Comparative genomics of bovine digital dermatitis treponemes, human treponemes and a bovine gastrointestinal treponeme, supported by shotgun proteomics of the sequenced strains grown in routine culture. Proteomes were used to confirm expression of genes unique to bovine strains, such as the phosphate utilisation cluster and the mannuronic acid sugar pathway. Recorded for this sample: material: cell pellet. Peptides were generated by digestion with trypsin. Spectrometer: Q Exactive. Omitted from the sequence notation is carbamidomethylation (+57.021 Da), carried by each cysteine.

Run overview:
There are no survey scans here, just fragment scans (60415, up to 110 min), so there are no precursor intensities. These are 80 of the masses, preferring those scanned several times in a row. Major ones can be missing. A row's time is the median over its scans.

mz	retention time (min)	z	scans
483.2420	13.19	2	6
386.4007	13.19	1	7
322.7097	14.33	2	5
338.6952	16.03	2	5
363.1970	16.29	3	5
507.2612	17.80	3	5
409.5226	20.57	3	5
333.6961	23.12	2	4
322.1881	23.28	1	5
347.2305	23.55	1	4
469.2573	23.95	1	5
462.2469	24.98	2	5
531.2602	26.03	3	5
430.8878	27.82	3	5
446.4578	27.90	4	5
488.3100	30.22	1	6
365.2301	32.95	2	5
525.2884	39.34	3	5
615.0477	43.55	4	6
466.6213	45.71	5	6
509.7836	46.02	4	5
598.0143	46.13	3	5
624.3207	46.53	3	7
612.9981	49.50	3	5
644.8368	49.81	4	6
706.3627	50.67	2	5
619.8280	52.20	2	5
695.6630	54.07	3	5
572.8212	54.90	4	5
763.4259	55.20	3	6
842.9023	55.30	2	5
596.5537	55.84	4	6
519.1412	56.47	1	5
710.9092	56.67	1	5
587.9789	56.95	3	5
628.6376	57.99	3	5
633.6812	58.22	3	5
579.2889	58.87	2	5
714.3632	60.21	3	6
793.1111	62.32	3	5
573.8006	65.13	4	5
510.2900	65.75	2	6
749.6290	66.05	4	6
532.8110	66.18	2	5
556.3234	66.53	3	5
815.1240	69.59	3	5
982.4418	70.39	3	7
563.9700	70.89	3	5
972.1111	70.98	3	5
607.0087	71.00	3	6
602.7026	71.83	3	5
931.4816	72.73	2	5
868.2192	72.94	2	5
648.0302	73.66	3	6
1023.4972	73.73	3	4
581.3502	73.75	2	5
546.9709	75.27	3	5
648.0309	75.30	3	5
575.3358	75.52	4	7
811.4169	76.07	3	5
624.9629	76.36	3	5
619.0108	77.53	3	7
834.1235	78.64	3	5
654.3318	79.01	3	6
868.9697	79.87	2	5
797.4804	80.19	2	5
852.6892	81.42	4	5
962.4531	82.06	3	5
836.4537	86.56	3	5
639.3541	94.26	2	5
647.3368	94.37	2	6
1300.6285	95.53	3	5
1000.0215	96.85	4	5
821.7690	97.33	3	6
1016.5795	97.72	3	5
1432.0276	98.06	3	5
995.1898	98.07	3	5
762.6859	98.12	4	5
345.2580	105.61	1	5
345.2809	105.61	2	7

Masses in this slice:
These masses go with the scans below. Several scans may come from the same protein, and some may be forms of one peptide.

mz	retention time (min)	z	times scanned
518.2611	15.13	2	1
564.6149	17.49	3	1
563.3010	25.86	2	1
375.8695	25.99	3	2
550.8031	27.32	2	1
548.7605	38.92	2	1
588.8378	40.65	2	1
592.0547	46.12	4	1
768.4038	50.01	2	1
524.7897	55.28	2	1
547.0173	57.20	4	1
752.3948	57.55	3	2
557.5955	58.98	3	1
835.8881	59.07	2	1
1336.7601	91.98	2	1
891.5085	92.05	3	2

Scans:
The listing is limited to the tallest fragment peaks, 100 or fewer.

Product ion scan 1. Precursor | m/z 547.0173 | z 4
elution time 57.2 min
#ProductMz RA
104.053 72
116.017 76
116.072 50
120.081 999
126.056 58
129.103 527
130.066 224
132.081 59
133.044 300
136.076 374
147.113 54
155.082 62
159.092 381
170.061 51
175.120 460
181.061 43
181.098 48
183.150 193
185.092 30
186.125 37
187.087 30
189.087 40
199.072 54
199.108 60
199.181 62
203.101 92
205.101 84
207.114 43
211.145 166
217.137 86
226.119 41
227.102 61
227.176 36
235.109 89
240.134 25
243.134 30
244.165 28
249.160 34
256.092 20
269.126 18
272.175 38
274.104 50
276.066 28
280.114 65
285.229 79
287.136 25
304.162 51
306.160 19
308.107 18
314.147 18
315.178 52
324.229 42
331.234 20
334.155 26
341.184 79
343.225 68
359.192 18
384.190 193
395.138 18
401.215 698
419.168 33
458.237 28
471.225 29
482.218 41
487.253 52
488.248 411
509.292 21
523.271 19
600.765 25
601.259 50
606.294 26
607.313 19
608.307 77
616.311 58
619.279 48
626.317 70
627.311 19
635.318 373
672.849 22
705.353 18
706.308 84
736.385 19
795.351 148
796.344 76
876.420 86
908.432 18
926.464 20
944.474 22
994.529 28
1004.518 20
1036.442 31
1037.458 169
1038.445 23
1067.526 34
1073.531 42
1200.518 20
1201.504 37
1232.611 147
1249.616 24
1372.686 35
Call: ESGLKEGKDFWLCFSPER
P(correct): 99%
Peaks accounted for:
120.081	F immonium
401.215	y3
175.120	y1
488.248	y4
159.092	W immonium
635.318	y5
133.044	C(cam) immonium
384.190	y3-NH3
795.351	y6
235.109	FS internal
626.317	b6-H2O
280.114	CF-CO internal
227.102	PE internal
199.108	PE-CO internal
199.072	b2-H2O
304.162	y2
274.104	b3
207.114	FS-CO internal
1073.531	b10-H2O
189.087	a2
186.125	GK internal
1372.686	b12-H2O
185.092	SP internal
471.225	y4-NH3
334.155	FW internal
287.136	y2-NH3
944.474	b9
256.092	b3-H2O
926.464	b9-H2O
306.160	FW-CO internal
308.107	CF internal
908.432	y7
395.138	CFS internal
Likely also present: LPLLYCGLSHCFR (3+), giving b2 211.145, b3 324.229, y3 482.218, y4 619.279, y5 706.308, y7 876.420, y8 1036.442

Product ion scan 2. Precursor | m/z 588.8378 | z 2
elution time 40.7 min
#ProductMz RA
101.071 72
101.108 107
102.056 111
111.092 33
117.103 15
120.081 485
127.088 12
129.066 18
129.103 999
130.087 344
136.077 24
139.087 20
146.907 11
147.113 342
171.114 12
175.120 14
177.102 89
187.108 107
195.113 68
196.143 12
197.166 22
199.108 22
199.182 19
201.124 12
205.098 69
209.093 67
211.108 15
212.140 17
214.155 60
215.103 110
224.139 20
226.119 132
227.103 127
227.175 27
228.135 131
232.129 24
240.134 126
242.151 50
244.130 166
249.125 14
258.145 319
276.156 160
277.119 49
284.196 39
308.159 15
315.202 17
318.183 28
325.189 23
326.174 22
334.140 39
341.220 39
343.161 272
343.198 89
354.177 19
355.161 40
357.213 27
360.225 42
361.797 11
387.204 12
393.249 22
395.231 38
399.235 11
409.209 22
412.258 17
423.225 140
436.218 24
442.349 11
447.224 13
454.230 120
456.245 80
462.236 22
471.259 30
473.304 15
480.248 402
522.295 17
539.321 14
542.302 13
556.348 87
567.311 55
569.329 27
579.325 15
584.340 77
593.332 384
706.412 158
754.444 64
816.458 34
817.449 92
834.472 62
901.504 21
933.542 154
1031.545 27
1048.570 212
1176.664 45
Call: KDVQILGFEK
P(correct): 99%
Peaks accounted for:
129.103	y1-H2O
120.081	F immonium
480.248	y4
593.332	y5
130.087	y1-NH3
147.113	y1
258.145	y2-H2O
343.161	DVQ internal
1048.570	y9
244.130	b2
276.156	y2
706.412	y6
933.542	y8
423.225	y3
226.119	b2-H2O
228.135	VQ internal
227.103	b2-NH3
454.230	b4-NH3
102.056	E immonium
215.103	DV internal
101.108	a1
187.108	DV-CO internal
817.449	y7-NH3
177.102	GF-CO internal
343.198	b3
556.348	a5
456.245	DVQI internal
584.340	b5
101.071	Q immonium
205.098	GF internal
754.444	b7
834.472	y7
214.155	QI-CO internal
567.311	b5-NH3
242.151	QI internal
277.119	FE internal
1176.664	precursor
284.196	ILG internal
334.140	GFE internal
341.220	VQI internal
816.458	y7-H2O
471.259	b4
318.183	LGF internal
227.175	IL internal
1031.545	y9-NH3
325.189	b3-H2O
326.174	b3-NH3
462.236	y4-H2O
901.504	b8
199.182	IL-CO internal
412.258	QILG internal
315.202	a3
249.125	FE-CO internal
447.224	LGFE internal
171.114	LG internal

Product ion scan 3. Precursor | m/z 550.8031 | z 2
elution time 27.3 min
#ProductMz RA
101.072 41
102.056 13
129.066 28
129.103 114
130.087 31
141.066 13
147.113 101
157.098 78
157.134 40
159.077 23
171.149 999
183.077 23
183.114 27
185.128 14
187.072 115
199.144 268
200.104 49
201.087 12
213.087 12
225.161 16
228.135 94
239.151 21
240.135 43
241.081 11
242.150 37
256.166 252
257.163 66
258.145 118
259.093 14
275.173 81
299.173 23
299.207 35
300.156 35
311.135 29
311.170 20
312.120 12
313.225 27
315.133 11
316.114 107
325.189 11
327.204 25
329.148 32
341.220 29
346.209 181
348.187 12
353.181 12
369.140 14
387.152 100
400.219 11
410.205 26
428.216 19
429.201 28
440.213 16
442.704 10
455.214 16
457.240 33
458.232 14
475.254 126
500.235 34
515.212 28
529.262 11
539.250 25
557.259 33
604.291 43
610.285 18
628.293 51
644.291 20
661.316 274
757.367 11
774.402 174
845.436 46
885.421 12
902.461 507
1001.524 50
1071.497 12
Call: VVGALGEEAQK
P(correct): 99%
Peaks accounted for:
171.149	a2
902.461	y9
661.316	y6
199.144	b2
256.166	b3
346.209	y3
774.402	y7
475.254	y4
258.145	y2-NH3
187.072	GE internal
129.103	y1-H2O
316.114	GEE internal
147.113	y1
387.152	GEEA internal
228.135	VGA internal
275.173	y2
157.098	VG internal
257.163	y2-H2O
1001.524	y10
200.104	AQ internal
845.436	y8
604.291	y5
101.072	Q immonium
157.134	AL-CO internal
242.150	GAL internal
300.156	LGE internal
299.207	a4
457.240	y4-H2O
329.148	EAQ internal
130.087	y1-NH3
311.135	EAQ-H2O internal
341.220	VGAL internal
429.201	LGEE internal
129.066	GA internal
327.204	b4
159.077	GE-CO internal
299.173	GALG internal
183.077	EA-H2O internal
644.291	y6-NH3
185.128	AL internal
259.093	EE internal
102.056	E immonium
201.087	EA internal
241.081	EE-H2O internal

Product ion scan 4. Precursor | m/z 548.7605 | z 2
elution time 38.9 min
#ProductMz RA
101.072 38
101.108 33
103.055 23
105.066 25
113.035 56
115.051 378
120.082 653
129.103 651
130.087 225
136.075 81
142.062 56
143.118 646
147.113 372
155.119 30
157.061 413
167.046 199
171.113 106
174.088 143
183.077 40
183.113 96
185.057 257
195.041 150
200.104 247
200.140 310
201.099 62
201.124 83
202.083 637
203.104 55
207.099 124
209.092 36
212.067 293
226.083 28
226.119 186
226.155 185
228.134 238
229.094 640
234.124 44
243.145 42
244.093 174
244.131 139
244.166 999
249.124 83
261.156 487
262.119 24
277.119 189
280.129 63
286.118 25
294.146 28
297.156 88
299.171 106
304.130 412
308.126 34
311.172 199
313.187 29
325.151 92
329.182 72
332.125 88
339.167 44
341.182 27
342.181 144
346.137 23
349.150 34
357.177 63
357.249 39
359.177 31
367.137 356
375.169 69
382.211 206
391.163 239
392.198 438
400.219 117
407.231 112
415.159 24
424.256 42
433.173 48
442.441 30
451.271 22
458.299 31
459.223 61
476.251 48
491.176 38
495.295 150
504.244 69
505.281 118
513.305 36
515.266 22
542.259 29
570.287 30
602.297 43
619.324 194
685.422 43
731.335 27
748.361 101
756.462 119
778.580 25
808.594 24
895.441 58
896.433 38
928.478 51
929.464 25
Call: SNFENIMNK
P(correct): 99%
Peaks accounted for:
120.082	F immonium
129.103	y1-H2O
202.083	b2
261.156	y2
392.198	y3
147.113	y1
185.057	b2-NH3
391.163	NFE internal
130.087	y1-NH3
619.324	y5
174.088	a2
244.131	y2-NH3
505.281	y4
748.361	y6
332.125	b3-NH3
375.169	y3-NH3
504.244	FENI internal
357.177	ENI internal
895.441	y7
339.167	ENI-H2O internal
602.297	y5-NH3
243.145	y2-H2O
349.150	b3
101.108	K immonium
359.177	NIM internal
731.335	y6-NH3
Likely also present: NNIAQVTIPK (2+), giving b2 229.094, y2 244.166, y3 357.249, y4 458.299, y6 685.422, y7 756.462

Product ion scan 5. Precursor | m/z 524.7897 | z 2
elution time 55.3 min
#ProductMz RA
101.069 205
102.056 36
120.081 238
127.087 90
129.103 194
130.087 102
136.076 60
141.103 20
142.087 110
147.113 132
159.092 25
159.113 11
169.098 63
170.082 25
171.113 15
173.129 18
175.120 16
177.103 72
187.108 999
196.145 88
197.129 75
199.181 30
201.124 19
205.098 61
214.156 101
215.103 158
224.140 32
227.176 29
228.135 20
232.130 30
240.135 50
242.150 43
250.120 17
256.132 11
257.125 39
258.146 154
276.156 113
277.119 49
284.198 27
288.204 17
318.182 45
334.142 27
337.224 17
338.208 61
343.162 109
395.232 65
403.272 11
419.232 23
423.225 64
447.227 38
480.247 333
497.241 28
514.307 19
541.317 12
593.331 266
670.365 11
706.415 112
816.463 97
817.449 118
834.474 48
Against scan 2, this peptide measures about 128.10 Da lighter. Recurring here: that scan's y1, y2, y3, y4, y5, y6 and y7. Shifted by that mass: that scan's b3 to 215.103 (b2 here), b4 to 343.162 (b3 here).
Call: DVQILGFEK
P(correct): 99%
Peaks accounted for:
187.108	a2
480.247	y4
593.331	y5
120.081	F immonium
129.103	y1-H2O
215.103	b2
258.146	y2-H2O
147.113	y1
817.449	y7-NH3
276.156	y2
706.415	y6
343.162	b3
130.087	y1-NH3
214.156	QI-CO internal
816.463	y7-H2O
177.103	GF-CO internal
423.225	y3
205.098	GF internal
277.119	FE internal
834.474	y7
318.182	LGF internal
242.150	QI internal
447.227	LGFE internal
102.056	E immonium
199.181	IL-CO internal
227.176	IL internal
284.198	ILG internal
334.142	GFE internal
228.135	VQ internal
171.113	LG internal

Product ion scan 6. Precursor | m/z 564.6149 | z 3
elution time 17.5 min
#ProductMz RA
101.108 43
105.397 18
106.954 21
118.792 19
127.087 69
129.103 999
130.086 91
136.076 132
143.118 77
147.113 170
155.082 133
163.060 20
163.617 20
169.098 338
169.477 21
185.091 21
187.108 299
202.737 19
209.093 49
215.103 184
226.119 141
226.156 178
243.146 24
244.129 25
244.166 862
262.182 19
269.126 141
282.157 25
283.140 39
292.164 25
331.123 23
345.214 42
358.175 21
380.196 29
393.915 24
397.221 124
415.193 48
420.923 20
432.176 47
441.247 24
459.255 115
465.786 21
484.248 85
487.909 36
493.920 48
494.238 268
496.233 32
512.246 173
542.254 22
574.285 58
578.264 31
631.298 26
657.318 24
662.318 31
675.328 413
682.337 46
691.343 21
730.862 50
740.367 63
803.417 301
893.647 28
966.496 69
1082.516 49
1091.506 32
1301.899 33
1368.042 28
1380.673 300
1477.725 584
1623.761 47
Call: VDPGNKDYKTDNTPK
P(correct): 99%
Peaks accounted for:
129.103	y1-H2O
244.166	y2
1477.725	y13
675.328	y6
803.417	y7
1380.673	y12
187.108	a2
215.103	b2
226.156	y2-H2O
512.246	PGNKD internal
147.113	y1
269.126	PGN internal
155.082	PG internal
136.076	Y immonium
397.221	PGNK internal
459.255	y4
130.086	y1-NH3
966.496	y8
127.087	PG-CO internal
574.285	y5
730.862	y13-NH3(2+)
415.193	GNKD internal
682.337	y12-NH3(2+)
101.108	K immonium
345.214	y3
662.318	y11(2+)
292.164	YK internal
244.129	KD internal
657.318	y6-H2O
441.247	y4-H2O
243.146	NK internal
331.123	TDN internal
358.175	NKD internal

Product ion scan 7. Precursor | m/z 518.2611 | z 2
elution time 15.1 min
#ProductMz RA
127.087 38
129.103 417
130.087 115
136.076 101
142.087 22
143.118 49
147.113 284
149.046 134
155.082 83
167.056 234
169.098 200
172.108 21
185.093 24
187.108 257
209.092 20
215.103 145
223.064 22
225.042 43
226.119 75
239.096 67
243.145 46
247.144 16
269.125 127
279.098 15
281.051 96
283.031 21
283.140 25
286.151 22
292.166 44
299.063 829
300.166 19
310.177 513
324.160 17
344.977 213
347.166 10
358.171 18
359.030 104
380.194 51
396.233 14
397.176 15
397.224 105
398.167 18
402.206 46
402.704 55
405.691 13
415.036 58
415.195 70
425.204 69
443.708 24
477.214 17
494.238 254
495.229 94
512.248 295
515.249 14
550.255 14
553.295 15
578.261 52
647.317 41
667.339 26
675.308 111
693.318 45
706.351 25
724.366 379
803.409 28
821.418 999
Compared with scan 6, this peptide measures about 656.32 Da lighter. Shared peaks include scan 6's b2 and y1. Moved by the same mass: that scan's y8 to 310.177 (y2 here), y12 to 724.366 (y6 here), y13 to 821.418 (y7 here).
Call: VDPGNKDYK
P(correct): 99%
Peaks accounted for:
821.418	y7
310.177	y2
129.103	y1-H2O
724.366	y6
512.248	PGNKD internal
147.113	y1
187.108	a2
215.103	b2
269.125	PGN internal
130.087	y1-NH3
675.308	PGNKDY internal
136.076	Y immonium
155.082	PG internal
415.195	GNKD internal
425.204	y3
402.206	y7-H2O(2+)
243.145	NK internal
292.166	y2-H2O
127.087	PG-CO internal
803.409	y7-H2O
667.339	y5
706.351	y6-H2O
300.166	GNK internal
358.171	NKD internal
279.098	DY internal
553.295	y4

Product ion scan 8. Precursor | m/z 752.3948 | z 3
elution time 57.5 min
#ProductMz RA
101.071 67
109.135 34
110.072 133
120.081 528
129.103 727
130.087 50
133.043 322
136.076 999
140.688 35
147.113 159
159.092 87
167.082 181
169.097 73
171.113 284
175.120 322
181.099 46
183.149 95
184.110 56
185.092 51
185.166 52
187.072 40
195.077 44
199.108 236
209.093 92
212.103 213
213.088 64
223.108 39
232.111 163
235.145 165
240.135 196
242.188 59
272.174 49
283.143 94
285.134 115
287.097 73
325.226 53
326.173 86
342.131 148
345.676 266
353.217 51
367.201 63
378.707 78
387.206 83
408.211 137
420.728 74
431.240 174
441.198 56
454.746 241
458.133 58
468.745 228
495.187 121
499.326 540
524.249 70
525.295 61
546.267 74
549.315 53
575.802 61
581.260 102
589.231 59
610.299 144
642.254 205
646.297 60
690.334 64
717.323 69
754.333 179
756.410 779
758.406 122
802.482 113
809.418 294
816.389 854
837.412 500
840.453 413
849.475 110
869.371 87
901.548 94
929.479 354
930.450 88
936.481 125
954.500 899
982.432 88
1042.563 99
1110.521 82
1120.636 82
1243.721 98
Call: IKECDAVIICVPTPLDHFK
P(correct): 99%
Peaks accounted for:
954.500	y8
816.389	b7
756.410	y6
129.103	y1-H2O
120.081	F immonium
929.479	b8
133.043	C(cam) immonium
468.745	y8-H2O(2+)
431.240	y3
147.113	y1
610.299	PLDHF internal
110.072	H immonium
936.481	y8-H2O
1042.563	b9
326.173	PLD internal
387.206	IIC internal
378.707	y6(2+)
546.267	y4
717.323	b6
646.297	b5
242.188	b2
353.217	b3-H2O
130.087	y1-NH3

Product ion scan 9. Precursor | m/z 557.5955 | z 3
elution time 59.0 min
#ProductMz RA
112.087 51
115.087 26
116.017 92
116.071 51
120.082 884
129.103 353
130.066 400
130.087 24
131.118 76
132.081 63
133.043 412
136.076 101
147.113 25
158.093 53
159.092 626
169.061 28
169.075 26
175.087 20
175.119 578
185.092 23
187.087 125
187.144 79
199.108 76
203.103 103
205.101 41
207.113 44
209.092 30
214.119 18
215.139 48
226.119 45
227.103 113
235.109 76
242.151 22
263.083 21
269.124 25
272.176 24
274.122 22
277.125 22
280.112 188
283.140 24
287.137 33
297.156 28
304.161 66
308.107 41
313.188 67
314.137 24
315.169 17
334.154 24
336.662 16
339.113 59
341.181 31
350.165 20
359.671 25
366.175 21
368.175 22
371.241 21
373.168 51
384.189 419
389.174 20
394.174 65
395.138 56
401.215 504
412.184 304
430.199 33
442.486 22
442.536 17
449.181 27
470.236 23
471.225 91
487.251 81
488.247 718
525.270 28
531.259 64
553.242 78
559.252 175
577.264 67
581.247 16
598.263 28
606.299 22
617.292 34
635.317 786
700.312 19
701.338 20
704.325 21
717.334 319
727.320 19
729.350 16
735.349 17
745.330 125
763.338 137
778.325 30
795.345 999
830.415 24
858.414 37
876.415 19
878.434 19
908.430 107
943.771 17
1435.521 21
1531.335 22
Against scan 1, this peptide measures about 514.28 Da lighter. The peaks in common include that scan's y1, y2, y3, y4, y5, y6 and y7. Shifted by that mass: scan 1's b9 to 430.199 (b4 here).
Call: EGKDFWLCFSPER
P(correct): 99%
Peaks accounted for:
795.345	y6
120.082	F immonium
635.317	y5
488.247	y4
159.092	W immonium
175.119	y1
401.215	y3
384.189	y3-NH3
133.043	C(cam) immonium
412.184	b4-H2O
280.112	CF-CO internal
559.252	b5-H2O
763.338	b6
745.330	b6-H2O
227.103	PE internal
908.430	y7
471.225	y4-NH3
199.108	PE-CO internal
235.109	FS internal
577.264	b5
304.161	y2
395.138	CFS internal
158.093	y1-NH3
112.087	R-NH3 immonium
373.168	b6-H2O(2+)
207.113	FS-CO internal
308.107	CF internal
858.414	b7-H2O
287.137	y2-NH3
430.199	b4
778.325	y6-NH3
209.092	PE-H2O internal
297.156	b3-H2O
169.061	b2-H2O
449.181	DFW internal
334.154	FW internal
314.137	SPE internal
185.092	SP internal
470.236	y4-H2O
274.122	LC internal
389.174	y6-H2O(2+)
876.415	b7
315.169	b3
735.349	a6

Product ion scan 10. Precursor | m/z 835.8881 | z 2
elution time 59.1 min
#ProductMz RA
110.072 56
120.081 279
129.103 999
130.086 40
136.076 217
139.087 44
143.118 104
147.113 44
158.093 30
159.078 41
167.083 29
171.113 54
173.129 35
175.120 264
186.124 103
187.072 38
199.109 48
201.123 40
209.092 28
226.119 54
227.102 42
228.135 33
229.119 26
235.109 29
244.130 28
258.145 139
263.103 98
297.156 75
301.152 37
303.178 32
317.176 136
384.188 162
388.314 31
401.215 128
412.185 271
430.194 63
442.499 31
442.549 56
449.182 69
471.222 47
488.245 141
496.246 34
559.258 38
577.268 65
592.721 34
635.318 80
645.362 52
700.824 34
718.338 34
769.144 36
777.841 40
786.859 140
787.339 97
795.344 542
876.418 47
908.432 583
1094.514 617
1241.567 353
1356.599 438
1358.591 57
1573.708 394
The same neutral mass as scan 9, at another charge and at about the same time. Shared peaks include scan 9's b5, b7, y1, y3, y4, y5, y6 and y7.
Call: EGKDFWLCFSPER
P(correct): 99%
Peaks accounted for:
1094.514	y8
908.432	y7
795.344	y6
1356.599	y10
1241.567	y9
120.081	F immonium
412.185	b4-H2O
175.120	y1
384.188	y3-NH3
488.245	y4
401.215	y3
186.124	GK internal
263.103	DF internal
635.318	y5
297.156	b3-H2O
449.182	DFW internal
577.268	b5
430.194	b4
199.109	PE-CO internal
876.418	b7
471.222	y4-NH3
227.102	PE internal
159.078	a2
187.072	b2
559.258	b5-H2O
301.152	GKD internal
158.093	y1-NH3
235.109	FS internal
244.130	KD internal
209.092	PE-H2O internal

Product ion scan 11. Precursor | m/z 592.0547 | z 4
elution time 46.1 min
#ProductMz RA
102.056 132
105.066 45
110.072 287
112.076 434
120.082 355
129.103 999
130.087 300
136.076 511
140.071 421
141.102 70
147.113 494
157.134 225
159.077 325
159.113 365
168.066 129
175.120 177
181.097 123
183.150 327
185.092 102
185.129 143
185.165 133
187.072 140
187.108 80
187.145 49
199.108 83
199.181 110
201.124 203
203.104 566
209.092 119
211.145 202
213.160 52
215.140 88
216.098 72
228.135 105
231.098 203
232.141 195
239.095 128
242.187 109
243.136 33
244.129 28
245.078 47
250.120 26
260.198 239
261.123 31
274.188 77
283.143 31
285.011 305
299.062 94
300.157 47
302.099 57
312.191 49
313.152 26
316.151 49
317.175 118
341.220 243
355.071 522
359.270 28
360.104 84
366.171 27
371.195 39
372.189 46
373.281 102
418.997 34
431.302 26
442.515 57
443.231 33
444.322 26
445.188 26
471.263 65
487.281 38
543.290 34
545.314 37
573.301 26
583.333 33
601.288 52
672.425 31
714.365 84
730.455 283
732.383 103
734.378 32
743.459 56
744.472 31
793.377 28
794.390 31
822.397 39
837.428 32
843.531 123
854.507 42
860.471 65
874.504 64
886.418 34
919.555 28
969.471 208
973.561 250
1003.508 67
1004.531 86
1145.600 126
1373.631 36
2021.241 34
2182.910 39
Call: TESVNNGKNYIGDIKDEDLLK
P(correct): 90%
Peaks accounted for:
129.103	y1-H2O
203.104	a2
136.076	Y immonium
147.113	y1
130.087	y1-NH3
973.561	y8
260.198	y2
231.098	b2
102.056	E immonium
1145.600	y10
242.187	y2-H2O
732.383	y6
373.281	y3
360.104	DED internal
714.365	y6-H2O
860.471	y7
187.145	y3(2+)
316.151	ESV internal
487.281	y8(2+)
573.301	y10(2+)

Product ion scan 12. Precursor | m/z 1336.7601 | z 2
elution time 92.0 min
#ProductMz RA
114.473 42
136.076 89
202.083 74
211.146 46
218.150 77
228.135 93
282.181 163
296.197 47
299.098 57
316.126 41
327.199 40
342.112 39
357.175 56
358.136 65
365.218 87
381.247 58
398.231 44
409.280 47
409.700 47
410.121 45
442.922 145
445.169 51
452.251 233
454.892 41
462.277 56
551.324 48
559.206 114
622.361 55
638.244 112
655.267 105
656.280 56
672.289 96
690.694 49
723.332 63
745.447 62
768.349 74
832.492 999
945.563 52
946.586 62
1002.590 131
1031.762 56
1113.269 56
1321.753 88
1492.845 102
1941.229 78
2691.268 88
Call: INSNNELIGIIGLGYVGLPLAVSFAK
P(correct): 90%
Peaks accounted for:
832.492	y8
452.251	y4
282.181	PLA internal
1002.590	y10
655.267	b6-NH3
672.289	b6
228.135	b2
136.076	Y immonium
1321.753	y13
365.218	y3
218.150	y2
202.083	NS internal
768.349	b7-NH3
358.136	NNE internal
381.247	GLPL internal
357.175	NEL internal
622.361	y6
945.563	y9
445.169	SNNE internal
551.324	y5
211.146	LP internal
316.126	NSN internal

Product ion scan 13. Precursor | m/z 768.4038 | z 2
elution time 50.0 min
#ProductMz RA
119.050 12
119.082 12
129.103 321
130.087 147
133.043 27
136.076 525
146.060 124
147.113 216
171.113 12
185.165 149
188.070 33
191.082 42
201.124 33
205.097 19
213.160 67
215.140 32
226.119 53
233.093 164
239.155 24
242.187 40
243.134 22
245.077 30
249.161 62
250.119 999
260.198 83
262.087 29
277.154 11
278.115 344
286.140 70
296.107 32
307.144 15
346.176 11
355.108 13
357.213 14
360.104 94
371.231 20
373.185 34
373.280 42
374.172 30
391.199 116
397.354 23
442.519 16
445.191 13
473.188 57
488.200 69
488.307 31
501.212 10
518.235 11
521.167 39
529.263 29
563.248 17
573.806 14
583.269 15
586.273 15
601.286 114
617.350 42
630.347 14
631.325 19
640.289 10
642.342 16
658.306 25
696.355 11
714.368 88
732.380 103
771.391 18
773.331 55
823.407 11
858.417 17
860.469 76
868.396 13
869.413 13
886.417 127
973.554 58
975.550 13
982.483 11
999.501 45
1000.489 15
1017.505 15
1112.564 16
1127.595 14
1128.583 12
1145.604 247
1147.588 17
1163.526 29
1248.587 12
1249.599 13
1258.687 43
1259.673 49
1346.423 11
Against scan 11, the neutral mass is about 829.40 Da lighter. Shared peaks include that scan's y1, y2, y3, y6, y7, y8 and y10.
Call: NYIGDIKDEDLLK
P(correct): 99%
Peaks accounted for:
250.119	a2
136.076	Y immonium
278.115	b2
129.103	y1-H2O
1145.604	y10
147.113	y1
130.087	y1-NH3
391.199	b3
732.380	y6
360.104	DED internal
714.368	y6-H2O
260.198	y2
860.469	y7
286.140	IGD internal
488.200	KDED internal
249.161	YI-CO internal
973.554	y8
473.188	DEDL internal
1258.687	y11
373.280	y3
617.350	y5
242.187	y2-H2O
373.185	b3-H2O
488.307	y4
374.172	b3-NH3
245.077	DE internal
1163.526	b10
563.248	b5
357.213	DIK internal
1127.595	y10-H2O
1128.583	y10-NH3
171.113	IG internal
277.154	YI internal

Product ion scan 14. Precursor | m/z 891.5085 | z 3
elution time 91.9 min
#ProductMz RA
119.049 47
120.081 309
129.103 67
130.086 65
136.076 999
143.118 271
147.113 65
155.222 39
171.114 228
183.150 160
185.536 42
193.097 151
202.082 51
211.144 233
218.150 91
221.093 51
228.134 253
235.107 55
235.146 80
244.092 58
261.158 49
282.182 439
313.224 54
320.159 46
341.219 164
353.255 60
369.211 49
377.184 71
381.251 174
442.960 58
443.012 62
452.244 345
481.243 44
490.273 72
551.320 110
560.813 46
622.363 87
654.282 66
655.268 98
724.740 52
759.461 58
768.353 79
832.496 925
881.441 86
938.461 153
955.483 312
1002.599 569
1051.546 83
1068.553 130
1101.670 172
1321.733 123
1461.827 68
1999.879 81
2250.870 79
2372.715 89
Same neutral mass as scan 12, at another charge and at about the same time. Shared peaks include scan 12's b2, y2, y4, y5, y6, y8, y10 and y13.
Call: INSNNELIGIIGLGYVGLPLAVSFAK
P(correct): 90%
Peaks accounted for:
136.076	Y immonium
832.496	y8
1002.599	y10
282.182	PLA internal
452.244	y4
955.483	b9
120.081	F immonium
143.118	IG-CO internal
228.134	b2
211.144	LP internal
171.114	IG internal
381.251	GLPL internal
1101.670	y11
341.219	GIIG internal
183.150	LP-CO internal
938.461	b9-NH3
193.097	GY-CO internal
1068.553	b10
1321.733	y13
551.320	y5
655.268	b6-NH3
218.150	y2
622.363	y6
881.441	b8-NH3
1051.546	b10-NH3
768.353	b7-NH3
377.184	GYVG internal
129.103	y1-H2O
654.282	b6-H2O
130.086	y1-NH3
147.113	y1
244.092	NE internal
235.107	SF internal
202.082	NS internal
221.093	GY internal
320.159	GYV internal

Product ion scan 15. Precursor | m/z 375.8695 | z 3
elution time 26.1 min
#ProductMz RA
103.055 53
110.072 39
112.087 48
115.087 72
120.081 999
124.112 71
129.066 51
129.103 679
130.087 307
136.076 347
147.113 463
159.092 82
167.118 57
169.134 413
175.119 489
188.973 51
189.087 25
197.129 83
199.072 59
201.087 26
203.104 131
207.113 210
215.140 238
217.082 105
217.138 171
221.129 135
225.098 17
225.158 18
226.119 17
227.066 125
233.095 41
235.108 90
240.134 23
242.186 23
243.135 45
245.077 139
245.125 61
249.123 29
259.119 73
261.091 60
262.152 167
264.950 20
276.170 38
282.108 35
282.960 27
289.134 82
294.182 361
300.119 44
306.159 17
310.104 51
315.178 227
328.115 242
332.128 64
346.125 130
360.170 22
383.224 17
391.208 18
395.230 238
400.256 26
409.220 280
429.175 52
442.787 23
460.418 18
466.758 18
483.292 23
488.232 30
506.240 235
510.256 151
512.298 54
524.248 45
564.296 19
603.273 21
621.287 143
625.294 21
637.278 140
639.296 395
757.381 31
Call: KLSATTDFSR
P(correct): 99%
Peaks accounted for:
120.081	F immonium
175.119	y1
409.220	y3
506.240	y4-H2O
262.152	y2
245.125	y2-NH3
112.087	R-NH3 immonium
524.248	y4
400.256	b4
242.186	b2
483.292	b5-H2O
625.294	y5
391.208	y3-H2O
225.158	b2-NH3

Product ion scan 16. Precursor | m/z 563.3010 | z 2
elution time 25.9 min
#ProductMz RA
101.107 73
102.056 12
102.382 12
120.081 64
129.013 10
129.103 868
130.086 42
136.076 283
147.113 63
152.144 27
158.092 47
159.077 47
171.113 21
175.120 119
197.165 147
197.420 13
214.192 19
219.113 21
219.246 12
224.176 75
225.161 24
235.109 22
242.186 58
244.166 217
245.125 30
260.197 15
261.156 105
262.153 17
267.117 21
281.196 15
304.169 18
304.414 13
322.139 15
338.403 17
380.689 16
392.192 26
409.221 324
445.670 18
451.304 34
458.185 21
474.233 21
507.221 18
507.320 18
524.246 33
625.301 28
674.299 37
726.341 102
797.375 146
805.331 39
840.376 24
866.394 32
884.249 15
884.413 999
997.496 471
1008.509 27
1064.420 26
Same neutral mass as scan 15, in a different charge state and at about the same time. Shared peaks include that scan's b2, y1, y2, y3, y4 and y5.
Call: KLSATTDFSR
P(correct): 99%
Peaks accounted for:
884.413	y8
997.496	y9
409.221	y3
797.375	y7
175.120	y1
726.341	y6
224.176	b2-H2O
101.107	a1
120.081	F immonium
242.186	b2
159.077	SA internal
158.092	y1-NH3
524.246	y4
866.394	y8-H2O
245.125	y2-NH3
625.301	y5
392.192	y3-NH3
225.161	b2-NH3
235.109	FS internal
214.192	a2
507.221	y4-NH3
262.153	y2

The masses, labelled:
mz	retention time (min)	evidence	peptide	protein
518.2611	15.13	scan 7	VDPGNKDYK	wbpA
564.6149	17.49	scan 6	VDPGNKDYKTDNTPK	wbpA
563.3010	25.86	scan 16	KLSATTDFSR	wbpA
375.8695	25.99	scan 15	KLSATTDFSR	wbpA
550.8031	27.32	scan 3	VVGALGEEAQK	wbpA
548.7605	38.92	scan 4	SNFENIMNK	wbpA
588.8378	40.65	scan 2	KDVQILGFEK	wbpA
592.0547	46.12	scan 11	TESVNNGKNYIGDIKDEDLLK	wbpA
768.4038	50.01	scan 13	NYIGDIKDEDLLK	wbpA
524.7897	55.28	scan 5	DVQILGFEK	wbpA
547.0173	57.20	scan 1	ESGLKEGKDFWLCFSPER	wbpA
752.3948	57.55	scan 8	IKECDAVIICVPTPLDHFK	wbpA
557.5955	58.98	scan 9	EGKDFWLCFSPER	wbpA
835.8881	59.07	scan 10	EGKDFWLCFSPER	wbpA
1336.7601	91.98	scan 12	INSNNELIGIIGLGYVGLPLAVSFAK	wbpA
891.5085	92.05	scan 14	INSNNELIGIIGLGYVGLPLAVSFAK	wbpA

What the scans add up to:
- Scans 1, 2, 3, 4, 5, 6, 7, 8, 9, 10, 11, 12, 13, 14, 15 and 16: 13 peptides of Nucleotide sugar dehydrogenase (wbpA, A0A0B7GPC0, Treponema phagedenis). These scans cover residues 2-46, 51-71, 78-106 and 152-195 of its 440 residues.